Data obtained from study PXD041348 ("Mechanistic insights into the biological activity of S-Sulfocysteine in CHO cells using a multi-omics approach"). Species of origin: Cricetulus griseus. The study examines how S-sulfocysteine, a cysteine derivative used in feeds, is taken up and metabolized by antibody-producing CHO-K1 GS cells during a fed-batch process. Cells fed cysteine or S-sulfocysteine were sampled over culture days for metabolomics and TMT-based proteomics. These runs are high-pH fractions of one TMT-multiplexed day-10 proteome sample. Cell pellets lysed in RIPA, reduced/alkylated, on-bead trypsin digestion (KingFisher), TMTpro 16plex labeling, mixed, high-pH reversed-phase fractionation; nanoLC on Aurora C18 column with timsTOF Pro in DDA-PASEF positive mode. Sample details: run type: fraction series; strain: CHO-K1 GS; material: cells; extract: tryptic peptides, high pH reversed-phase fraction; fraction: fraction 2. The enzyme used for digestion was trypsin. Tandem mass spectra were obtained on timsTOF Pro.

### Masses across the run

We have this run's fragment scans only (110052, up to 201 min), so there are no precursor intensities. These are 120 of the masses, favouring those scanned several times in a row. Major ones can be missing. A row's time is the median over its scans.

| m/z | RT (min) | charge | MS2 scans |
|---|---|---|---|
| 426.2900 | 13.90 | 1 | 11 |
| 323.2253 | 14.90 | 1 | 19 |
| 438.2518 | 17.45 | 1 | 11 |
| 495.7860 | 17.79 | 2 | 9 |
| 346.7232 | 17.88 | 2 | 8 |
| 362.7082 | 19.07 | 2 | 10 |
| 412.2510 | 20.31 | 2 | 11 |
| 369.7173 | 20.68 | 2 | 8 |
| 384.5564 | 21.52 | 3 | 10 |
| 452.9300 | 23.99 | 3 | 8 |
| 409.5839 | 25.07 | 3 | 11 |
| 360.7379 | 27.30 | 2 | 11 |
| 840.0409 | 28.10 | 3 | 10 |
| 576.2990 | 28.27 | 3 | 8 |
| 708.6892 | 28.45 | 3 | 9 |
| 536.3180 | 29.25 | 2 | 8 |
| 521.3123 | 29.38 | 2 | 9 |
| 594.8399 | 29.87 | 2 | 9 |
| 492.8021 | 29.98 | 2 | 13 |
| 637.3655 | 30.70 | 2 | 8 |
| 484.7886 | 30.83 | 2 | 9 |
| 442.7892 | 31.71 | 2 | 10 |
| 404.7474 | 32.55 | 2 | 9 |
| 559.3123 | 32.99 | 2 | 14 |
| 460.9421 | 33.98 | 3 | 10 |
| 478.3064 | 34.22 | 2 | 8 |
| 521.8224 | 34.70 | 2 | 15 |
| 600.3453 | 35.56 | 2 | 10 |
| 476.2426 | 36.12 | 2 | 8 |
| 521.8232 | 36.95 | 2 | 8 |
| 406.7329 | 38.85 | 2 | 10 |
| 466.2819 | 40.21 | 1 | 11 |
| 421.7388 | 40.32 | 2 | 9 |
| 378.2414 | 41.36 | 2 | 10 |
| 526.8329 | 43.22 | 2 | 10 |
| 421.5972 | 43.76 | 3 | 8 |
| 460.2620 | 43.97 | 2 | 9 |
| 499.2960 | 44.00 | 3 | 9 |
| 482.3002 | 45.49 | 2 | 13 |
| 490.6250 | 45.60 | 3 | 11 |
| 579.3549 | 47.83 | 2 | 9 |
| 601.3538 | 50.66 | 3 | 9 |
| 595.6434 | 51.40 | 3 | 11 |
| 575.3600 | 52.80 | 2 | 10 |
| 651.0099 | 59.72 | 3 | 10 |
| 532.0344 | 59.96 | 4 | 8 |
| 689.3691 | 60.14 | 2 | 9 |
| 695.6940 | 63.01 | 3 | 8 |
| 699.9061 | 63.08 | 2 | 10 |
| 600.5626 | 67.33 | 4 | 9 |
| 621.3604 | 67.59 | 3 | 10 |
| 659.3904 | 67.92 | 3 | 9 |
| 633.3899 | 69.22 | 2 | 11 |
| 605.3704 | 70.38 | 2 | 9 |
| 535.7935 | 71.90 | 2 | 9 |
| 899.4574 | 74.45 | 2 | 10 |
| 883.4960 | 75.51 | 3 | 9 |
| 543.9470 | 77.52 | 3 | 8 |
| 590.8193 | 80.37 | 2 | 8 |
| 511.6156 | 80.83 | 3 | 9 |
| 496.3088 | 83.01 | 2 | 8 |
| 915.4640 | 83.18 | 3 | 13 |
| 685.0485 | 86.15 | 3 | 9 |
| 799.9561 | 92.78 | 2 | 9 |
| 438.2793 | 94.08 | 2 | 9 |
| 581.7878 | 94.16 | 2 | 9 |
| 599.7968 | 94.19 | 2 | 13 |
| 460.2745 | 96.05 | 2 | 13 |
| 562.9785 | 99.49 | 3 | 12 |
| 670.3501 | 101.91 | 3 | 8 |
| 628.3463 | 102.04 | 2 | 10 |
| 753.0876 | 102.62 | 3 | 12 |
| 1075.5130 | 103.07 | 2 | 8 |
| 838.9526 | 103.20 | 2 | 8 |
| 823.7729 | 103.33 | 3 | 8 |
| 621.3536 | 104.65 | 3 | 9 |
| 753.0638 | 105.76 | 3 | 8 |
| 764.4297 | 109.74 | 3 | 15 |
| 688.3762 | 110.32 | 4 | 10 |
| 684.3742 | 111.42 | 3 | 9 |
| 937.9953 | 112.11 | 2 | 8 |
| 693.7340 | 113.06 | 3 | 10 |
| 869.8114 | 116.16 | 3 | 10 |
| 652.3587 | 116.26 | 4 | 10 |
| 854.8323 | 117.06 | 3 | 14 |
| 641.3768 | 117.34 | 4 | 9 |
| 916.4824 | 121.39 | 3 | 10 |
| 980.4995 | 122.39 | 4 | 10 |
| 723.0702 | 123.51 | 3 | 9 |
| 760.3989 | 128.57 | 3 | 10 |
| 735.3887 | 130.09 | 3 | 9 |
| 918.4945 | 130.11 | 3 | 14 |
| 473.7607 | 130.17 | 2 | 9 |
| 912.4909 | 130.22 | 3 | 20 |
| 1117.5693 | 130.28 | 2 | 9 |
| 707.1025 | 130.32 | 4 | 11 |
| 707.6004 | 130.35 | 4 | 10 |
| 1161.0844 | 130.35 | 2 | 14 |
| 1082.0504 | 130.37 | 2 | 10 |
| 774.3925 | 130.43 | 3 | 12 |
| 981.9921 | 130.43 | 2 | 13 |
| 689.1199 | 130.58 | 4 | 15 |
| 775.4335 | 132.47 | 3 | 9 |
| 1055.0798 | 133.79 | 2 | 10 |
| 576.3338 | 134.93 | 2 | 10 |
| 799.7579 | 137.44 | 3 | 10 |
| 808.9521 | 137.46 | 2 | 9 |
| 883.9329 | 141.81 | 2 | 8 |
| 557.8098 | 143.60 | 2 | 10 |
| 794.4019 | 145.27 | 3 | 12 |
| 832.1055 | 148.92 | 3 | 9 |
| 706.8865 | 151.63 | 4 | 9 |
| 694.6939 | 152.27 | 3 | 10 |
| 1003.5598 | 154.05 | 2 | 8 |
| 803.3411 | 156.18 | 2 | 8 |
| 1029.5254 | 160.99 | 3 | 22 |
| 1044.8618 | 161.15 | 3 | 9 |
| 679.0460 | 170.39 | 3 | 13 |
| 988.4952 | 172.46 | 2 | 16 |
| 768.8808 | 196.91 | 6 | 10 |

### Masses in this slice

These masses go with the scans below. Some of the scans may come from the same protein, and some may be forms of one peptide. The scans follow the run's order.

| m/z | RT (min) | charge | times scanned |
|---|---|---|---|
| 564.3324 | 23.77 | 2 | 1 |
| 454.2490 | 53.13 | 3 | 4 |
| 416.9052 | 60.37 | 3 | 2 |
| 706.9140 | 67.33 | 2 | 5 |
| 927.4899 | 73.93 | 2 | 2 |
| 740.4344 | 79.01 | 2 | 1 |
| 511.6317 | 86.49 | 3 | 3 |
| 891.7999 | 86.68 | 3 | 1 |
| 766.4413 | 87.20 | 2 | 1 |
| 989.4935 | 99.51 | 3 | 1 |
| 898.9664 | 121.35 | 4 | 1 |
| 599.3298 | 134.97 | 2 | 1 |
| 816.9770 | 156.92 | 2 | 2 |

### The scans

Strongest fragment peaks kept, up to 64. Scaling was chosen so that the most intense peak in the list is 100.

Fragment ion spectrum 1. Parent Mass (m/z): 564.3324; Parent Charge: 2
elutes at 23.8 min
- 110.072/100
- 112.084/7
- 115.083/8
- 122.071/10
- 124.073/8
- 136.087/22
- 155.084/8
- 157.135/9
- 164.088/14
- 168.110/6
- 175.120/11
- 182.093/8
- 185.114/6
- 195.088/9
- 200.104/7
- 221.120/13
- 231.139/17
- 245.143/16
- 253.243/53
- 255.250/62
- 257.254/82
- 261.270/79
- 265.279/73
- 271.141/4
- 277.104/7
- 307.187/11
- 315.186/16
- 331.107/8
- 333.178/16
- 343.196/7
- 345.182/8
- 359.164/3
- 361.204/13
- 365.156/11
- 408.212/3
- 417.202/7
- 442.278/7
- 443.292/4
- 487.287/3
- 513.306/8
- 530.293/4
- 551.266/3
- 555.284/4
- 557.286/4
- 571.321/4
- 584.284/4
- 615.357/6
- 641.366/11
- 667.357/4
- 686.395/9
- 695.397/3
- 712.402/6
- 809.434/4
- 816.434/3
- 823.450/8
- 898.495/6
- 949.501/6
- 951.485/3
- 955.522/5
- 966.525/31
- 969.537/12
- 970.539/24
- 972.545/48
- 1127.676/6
Match: [TMTpro]-HAQAIAGR
Probability correct: 60%
Not ruled out: none of these (confidence 40%)
From: Protein deacetylase HDAC6 (Hdac6, A0A8C2LUI2), if the peptide is right
Matched peaks: 110.07 H immonium; 175.12 y1; 641.37 b3; 686.40 y7; 513.31 b2; 442.28 b1; 615.36 y6; 712.40 b4

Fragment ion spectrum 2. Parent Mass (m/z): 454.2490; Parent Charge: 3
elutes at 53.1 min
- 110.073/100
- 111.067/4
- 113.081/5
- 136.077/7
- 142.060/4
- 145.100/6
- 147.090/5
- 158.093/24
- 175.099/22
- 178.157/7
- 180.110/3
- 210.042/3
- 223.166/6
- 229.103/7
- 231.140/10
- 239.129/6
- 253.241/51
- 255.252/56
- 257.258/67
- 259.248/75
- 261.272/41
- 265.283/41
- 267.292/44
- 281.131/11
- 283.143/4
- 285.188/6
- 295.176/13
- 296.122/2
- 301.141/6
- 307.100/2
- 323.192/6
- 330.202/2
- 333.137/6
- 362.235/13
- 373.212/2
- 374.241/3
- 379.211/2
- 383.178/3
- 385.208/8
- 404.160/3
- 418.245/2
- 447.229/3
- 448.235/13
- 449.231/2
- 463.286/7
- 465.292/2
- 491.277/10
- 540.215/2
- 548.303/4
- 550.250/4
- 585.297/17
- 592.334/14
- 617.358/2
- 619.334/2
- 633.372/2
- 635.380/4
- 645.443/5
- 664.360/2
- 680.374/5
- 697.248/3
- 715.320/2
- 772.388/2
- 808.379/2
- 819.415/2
Match: [TMTpro]-GETALHMAAR
Probability correct: 95%
Not ruled out: n/a
From: Ankyrin-2 (H671_1g1756, A0A061IQ31)
Matched peaks: 110.07 H immonium; 158.09 y1-17; 585.30 y5; 592.33 b3; 362.24 b1; 448.24 y4; 491.28 b2; 385.21 y7^2; 463.29 a2

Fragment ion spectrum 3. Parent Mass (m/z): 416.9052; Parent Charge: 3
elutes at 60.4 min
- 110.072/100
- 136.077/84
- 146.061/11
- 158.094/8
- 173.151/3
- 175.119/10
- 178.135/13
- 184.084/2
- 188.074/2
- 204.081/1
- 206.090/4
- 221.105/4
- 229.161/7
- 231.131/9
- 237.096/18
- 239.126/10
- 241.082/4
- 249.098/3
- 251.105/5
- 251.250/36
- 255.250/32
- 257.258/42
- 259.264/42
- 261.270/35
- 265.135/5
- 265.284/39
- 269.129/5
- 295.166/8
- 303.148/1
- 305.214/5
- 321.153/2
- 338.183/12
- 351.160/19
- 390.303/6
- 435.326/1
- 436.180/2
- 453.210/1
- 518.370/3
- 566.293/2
Match: [TMTpro]-LQHIDYR
Probability correct: 95%
Not ruled out: n/a
From: Small nuclear ribonucleoprotein-associated protein (Snrpb, A0A8C2N0Q5)
Matched peaks: 110.07 H immonium; 136.08 Y immonium; 338.18 y2; 175.12 y1; 158.09 y1-17; 390.30 a1; 305.21 cleaved tag; 518.37 a2; 321.15 y2-17; 436.18 y3-17; 566.29 y4; 453.21 y3

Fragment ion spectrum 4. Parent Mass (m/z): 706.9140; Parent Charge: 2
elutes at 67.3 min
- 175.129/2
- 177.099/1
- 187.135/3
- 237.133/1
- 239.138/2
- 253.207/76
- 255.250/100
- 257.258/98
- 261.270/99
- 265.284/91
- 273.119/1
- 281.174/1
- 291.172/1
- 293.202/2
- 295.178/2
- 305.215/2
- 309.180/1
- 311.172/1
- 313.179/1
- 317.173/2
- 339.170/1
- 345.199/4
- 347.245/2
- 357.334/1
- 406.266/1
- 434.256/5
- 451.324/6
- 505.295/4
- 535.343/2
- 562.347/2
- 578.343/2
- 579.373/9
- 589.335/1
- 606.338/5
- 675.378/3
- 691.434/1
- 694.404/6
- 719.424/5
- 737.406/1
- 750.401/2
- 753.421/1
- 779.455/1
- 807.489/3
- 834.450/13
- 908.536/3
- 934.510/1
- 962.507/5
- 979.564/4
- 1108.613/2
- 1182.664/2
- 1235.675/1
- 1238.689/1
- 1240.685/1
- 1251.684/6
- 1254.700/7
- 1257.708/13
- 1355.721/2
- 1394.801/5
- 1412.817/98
Match: [TMTpro]-EATLDQK[TMTpro]
Probability correct: 90%
Not ruled out: n/a
From: Protein deacetylase HDAC6 (Hdac6, A0A8C2LUI2)
Matched peaks: 1412.82 precursor; 834.45 b5; 579.37 y2; 451.32 y1; 694.40 y3; 606.34 b3; 719.42 b4; 434.26 b1; 962.51 b6; 979.56 y6; 505.30 b2; 908.54 y5; 807.49 y4; 562.35 y2-17; 305.22 cleaved tag; 578.34 a3; 691.43 a4; 406.27 a1; 934.51 a6

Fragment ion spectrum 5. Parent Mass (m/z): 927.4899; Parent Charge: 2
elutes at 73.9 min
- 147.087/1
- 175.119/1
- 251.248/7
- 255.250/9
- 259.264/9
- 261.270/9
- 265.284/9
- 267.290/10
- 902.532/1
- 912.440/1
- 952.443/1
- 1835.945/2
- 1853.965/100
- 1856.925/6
Match: [TMTpro]-AVLAQDQYSEQAAR
Probability correct: 60%
Not ruled out: none of these (confidence 40%)
From: Protein deacetylase HDAC6 (Hdac6, A0A8C2LUI2), if the peptide is right
Matched peaks: 1853.97 precursor; 175.12 y1; 952.44 y8; 902.53 b6

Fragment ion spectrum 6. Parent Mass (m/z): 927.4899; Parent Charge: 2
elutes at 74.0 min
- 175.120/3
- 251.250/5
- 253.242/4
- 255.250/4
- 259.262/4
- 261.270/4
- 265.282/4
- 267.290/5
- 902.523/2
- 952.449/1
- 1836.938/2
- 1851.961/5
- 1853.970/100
Match: [TMTpro]-AVLAQDQYSEQAAR
Probability correct: 60%
Not ruled out: none of these (confidence 40%)
From: Protein deacetylase HDAC6 (Hdac6, A0A8C2LUI2), if the peptide is right
Matched peaks: 1853.97 precursor; 175.12 y1; 902.52 b6; 952.45 y8

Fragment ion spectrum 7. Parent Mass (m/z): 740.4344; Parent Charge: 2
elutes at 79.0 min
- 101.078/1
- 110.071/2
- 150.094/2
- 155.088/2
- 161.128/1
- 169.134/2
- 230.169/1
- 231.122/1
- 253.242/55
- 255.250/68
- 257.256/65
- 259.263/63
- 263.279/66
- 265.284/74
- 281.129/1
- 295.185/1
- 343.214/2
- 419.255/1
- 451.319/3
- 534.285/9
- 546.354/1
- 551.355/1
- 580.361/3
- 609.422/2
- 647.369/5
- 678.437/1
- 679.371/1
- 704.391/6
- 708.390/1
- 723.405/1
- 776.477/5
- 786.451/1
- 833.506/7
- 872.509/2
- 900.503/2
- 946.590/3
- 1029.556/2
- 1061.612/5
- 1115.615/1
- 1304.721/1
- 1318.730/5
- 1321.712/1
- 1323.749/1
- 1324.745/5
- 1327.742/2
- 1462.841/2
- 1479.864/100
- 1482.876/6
Match: [TMTpro]-NDLGPVEK[TMTpro]
Probability correct: 90%
Not ruled out: n/a
From: Palmitoyltransferase (I79_006680, G3H8I0)
Matched peaks: 1479.86 precursor; 534.29 b2; 833.51 y5; 704.39 b4; 776.48 y4; 1061.61 y7; 647.37 b3; 580.36 y2; 946.59 y6; 451.32 y1; 1029.56 b7; 900.50 b6; 419.26 b1

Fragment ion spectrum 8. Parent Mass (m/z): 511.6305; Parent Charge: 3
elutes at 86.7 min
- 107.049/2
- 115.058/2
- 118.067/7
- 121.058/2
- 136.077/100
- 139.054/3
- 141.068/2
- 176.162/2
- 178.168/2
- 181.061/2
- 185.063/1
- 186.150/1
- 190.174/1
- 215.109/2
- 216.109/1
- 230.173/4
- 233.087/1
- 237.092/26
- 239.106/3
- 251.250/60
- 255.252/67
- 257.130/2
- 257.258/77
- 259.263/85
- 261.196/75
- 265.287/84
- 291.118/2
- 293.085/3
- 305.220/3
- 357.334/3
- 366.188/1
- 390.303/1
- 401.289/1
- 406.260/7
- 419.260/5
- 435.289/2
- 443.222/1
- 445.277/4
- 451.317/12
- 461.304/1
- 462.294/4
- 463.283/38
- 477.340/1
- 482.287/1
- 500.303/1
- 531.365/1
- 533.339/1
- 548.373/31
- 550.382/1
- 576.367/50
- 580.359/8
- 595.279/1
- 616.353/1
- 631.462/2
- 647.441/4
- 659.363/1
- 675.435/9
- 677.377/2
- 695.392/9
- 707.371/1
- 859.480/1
Match: [TMTpro]-TGLVYDEK[TMTpro]
Probability correct: 99%
Not ruled out: n/a
From: Protein deacetylase HDAC6 (Hdac6, A0A8C2LUI2)
Matched peaks: 136.08 Y immonium; 576.37 b3; 463.28 b2; 548.37 a3; 451.32 y1; 675.44 b4; 695.39 y3; 580.36 y2; 406.26 b1; 445.28 b2-18; 647.44 a4; 435.29 a2; 677.38 y3-18

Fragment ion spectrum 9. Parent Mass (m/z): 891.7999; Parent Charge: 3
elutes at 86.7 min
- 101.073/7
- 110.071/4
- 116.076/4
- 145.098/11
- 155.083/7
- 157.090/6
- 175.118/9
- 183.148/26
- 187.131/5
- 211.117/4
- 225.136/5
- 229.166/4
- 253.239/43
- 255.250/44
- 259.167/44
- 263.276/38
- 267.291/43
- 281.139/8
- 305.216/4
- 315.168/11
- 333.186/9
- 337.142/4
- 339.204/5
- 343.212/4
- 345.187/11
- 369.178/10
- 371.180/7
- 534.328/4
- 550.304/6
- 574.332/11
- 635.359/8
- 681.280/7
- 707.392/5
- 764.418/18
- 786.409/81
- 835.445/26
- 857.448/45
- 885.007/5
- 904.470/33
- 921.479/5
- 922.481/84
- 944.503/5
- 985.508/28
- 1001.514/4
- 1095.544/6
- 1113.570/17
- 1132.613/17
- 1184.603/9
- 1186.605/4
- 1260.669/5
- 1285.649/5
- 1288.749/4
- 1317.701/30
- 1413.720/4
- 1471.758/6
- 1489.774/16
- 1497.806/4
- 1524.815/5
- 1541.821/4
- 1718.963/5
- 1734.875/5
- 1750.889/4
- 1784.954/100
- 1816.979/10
Match: [TMTpro]-QTTEASPIQGATAQQAPDQLTGR
Probability correct: 99%
Not ruled out: n/a
From: Protein deacetylase HDAC6 (Hdac6, A0A8C2LUI2)
Matched peaks: 922.48 b6; 786.41 y7; 857.45 y8; 904.47 b6-18; 1317.70 b10; 985.51 y9; 835.45 b5; 764.42 b4; 1132.61 b8; 1113.57 y10; 1489.77 b12; 574.33 y5; 345.19 y6^2; 1184.60 y11; 333.19 y3; 175.12 y1; 635.36 b3; 1471.76 b12-18; 1095.54 y10-18; 339.20 int PIQ; 1260.67 b9; 1285.65 y12; 1734.88 y17-17; 1001.51 b7-18; 305.22 cleaved tag; 1413.72 y14; 534.33 b2

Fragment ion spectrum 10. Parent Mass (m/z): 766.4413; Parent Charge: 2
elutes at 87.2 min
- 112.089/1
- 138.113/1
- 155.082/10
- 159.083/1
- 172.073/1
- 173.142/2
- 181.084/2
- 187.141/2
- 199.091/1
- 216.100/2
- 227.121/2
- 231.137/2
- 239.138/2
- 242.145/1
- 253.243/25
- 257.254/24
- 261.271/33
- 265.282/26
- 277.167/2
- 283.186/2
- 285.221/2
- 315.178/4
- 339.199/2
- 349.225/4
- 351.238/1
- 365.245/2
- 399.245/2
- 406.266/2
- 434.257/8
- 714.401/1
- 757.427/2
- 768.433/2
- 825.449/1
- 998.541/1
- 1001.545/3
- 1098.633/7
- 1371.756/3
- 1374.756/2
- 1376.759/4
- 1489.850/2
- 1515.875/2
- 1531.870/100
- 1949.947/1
Match: [TMTpro]-EPGINTTLQVR
Probability correct: 25%
Not ruled out: none of these (confidence 75%)
From: Palmitoyltransferase (I79_006680, G3H8I0), if the peptide is right
Matched peaks: 1531.87 precursor; 434.26 b1; 1098.63 y10; 757.43 precursor-18^2; 406.27 a1

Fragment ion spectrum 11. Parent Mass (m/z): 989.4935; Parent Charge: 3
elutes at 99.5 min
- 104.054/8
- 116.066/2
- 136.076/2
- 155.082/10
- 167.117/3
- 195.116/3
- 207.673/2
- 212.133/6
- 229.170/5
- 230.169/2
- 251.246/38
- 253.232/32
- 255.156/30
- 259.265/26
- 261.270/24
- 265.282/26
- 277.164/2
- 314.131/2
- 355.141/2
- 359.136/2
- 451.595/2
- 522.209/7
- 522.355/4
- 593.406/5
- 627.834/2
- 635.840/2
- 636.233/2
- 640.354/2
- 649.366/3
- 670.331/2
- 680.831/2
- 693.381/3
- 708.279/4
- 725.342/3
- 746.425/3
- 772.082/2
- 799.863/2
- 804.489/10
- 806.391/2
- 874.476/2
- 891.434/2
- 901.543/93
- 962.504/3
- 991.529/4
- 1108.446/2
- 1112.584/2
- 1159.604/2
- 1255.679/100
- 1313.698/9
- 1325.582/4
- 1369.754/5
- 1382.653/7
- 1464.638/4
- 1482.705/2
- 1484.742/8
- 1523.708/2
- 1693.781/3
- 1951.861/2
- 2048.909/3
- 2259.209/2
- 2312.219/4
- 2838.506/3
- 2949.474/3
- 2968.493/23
Match: [Acetyl]-AMNYNAK[TMTpro]DEVDGGPPC[Carbamidomethyl]PPGGAAK[TMTpro]
Probability correct: 90%
Not ruled out: n/a
From: Cell cycle control protein 50A (Tmem30a, A0A9J7JNA4)
Matched peaks: 1255.68 y10; 901.54 y7; 155.08 int GP; 804.49 y6; 104.05 M immonium; 1484.74 y13; 522.21 b4; 593.41 y3; 522.36 y2; 2048.91 b16-17; 1693.78 b13-18; 359.14 b3; 1482.71 b10; 136.08 Y immonium; 355.14 int PPC[Carbamidomethyl]; 636.23 b5

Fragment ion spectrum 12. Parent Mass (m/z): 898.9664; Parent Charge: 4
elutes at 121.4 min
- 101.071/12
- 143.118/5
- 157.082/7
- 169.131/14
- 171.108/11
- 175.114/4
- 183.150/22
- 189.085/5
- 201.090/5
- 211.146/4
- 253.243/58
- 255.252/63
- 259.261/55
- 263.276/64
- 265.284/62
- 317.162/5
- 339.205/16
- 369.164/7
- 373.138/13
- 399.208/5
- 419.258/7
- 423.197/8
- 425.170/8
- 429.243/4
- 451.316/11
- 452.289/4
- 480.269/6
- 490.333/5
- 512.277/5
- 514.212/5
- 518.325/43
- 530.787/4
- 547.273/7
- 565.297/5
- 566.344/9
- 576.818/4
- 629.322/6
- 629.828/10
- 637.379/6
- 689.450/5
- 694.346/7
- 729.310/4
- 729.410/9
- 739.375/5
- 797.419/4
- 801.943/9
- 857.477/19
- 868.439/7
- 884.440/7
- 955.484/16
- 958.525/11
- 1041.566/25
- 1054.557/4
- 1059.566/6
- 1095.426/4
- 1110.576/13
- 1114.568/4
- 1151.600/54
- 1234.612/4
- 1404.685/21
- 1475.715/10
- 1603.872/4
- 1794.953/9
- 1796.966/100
Match: [TMTpro]-NVPNQTTSEEAVGETEPIQIPVASC[Carbamidomethyl]ADK[TMTpro]
Probability correct: 99%
Not ruled out: n/a
From: Protein deacetylase HDAC6 (Hdac6, A0A8C2LUI2)
Matched peaks: 1151.60 y8; 518.33 b2; 1041.57 b7-18; 1404.69 b10; 857.48 b5; 955.48 y6; 101.07 Q immonium; 958.53 b6; 451.32 y1; 1475.72 b11; 729.41 b4; 566.34 y2; 801.94 y12^2; 884.44 y5; 419.26 b1; 1059.57 b7; 637.38 y3; 490.33 a2; 399.21 y4^2; 1054.56 y7; 797.42 y4

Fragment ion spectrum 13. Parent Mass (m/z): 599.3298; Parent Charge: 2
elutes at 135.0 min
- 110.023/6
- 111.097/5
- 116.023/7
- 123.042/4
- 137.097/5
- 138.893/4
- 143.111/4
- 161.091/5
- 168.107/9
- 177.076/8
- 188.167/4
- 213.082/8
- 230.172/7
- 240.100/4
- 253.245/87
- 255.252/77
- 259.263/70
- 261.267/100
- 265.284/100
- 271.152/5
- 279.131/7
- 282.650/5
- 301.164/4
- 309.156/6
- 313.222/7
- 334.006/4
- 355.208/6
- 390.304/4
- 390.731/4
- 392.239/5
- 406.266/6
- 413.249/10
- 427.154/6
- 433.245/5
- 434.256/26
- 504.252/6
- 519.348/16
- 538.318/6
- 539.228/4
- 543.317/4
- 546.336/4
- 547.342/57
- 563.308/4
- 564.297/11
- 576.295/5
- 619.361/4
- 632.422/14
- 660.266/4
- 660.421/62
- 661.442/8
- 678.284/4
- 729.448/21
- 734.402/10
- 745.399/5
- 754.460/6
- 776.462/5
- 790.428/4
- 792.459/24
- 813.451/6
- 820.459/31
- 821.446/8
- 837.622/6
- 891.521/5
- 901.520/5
Match: [TMTpro]-EIIC[Carbamidomethyl]VPY
Probability correct: 45%
Not ruled out: [TMTpro]-ELIC[Carbamidomethyl]VPY (confidence 45%)
The sequence fits with Ile and with Leu.
From: Ankyrin-2 (H671_1g1756, A0A061IQ31)
Matched peaks, taking the likeliest candidate: 660.42 b3; 547.34 b2; 820.46 b4; 434.26 b1; 792.46 a4; 519.35 a2; 632.42 a3; 279.13 y2; 406.27 a1; 901.52 b5-18

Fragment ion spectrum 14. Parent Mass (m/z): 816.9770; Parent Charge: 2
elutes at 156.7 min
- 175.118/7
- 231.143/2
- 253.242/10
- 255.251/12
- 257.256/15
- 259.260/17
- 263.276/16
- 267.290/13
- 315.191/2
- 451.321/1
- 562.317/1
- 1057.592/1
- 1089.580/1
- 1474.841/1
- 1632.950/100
Match: [TMTpro]-EQLILESLLDR
Probability correct: 60%
Not ruled out: none of these (confidence 40%)
From: Protein deacetylase HDAC6 (Hdac6, A0A8C2LUI2), if the peptide is right
Matched peaks: 1632.95 precursor; 175.12 y1; 562.32 b2

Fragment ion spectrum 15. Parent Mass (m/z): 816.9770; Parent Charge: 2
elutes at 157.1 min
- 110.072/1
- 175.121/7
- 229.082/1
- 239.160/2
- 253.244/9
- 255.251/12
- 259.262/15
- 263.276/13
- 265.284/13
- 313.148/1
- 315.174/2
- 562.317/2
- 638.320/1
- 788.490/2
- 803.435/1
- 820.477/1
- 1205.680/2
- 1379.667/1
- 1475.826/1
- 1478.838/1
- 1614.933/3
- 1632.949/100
Match: [TMTpro]-EQLILESLLDR
Probability correct: 90%
Not ruled out: n/a
From: Protein deacetylase HDAC6 (Hdac6, A0A8C2LUI2)
Matched peaks: 1632.95 precursor; 175.12 y1; 562.32 b2; 788.49 b4

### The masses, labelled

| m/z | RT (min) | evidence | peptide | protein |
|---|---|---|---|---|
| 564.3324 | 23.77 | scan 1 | [TMTpro]-HAQAIAGR (uncertain) | Hdac6, if the peptide is right |
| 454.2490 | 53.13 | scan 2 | [TMTpro]-GETALHMAAR | Ankyrin-2 (A0A061IQ31) |
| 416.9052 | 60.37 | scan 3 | [TMTpro]-LQHIDYR | Snrpb |
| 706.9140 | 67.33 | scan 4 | [TMTpro]-EATLDQK[TMTpro] | Hdac6 |
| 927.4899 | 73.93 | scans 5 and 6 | [TMTpro]-AVLAQDQYSEQAAR (uncertain) | Hdac6, if the peptide is right |
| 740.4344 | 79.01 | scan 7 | [TMTpro]-NDLGPVEK[TMTpro] | Palmitoyltransferase (G3H8I0) |
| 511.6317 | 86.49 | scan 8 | [TMTpro]-TGLVYDEK[TMTpro] | Hdac6 |
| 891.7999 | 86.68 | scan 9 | [TMTpro]-QTTEASPIQGATAQQAPDQLTGR | Hdac6 |
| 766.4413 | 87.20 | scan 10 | [TMTpro]-EPGINTTLQVR (only a guess) | Palmitoyltransferase (G3H8I0), if the peptide is right |
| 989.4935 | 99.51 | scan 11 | [Acetyl]-AMNYNAK[TMTpro]DEVDGGPPC[Carbamidomethyl]PPGGAAK[TMTpro] | Tmem30a |
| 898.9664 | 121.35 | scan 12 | [TMTpro]-NVPNQTTSEEAVGETEPIQIPVASC[Carbamidomethyl]ADK[TMTpro] | Hdac6 |
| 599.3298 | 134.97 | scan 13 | [TMTpro]-EIIC[Carbamidomethyl]VPY (I or L uncertain) | Ankyrin-2 (A0A061IQ31) |
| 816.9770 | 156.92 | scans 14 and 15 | [TMTpro]-EQLILESLLDR | Hdac6 |

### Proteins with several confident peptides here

- Scans 2 and 13: 2 peptides of Ankyrin-2 (H671_1g1756, A0A061IQ31). These scans cover residues 613-622 and 1370-1376 of its 4221 residues.
- Scans 4, 8, 9, 12 and 15: 5 peptides of Protein deacetylase HDAC6 (Hdac6, A0A8C2LUI2). These scans cover residues 129-139, 493-500, 911-917 and 939-989 of its 1148 residues. Scans 1, 5, 6 and 14 may belong here too.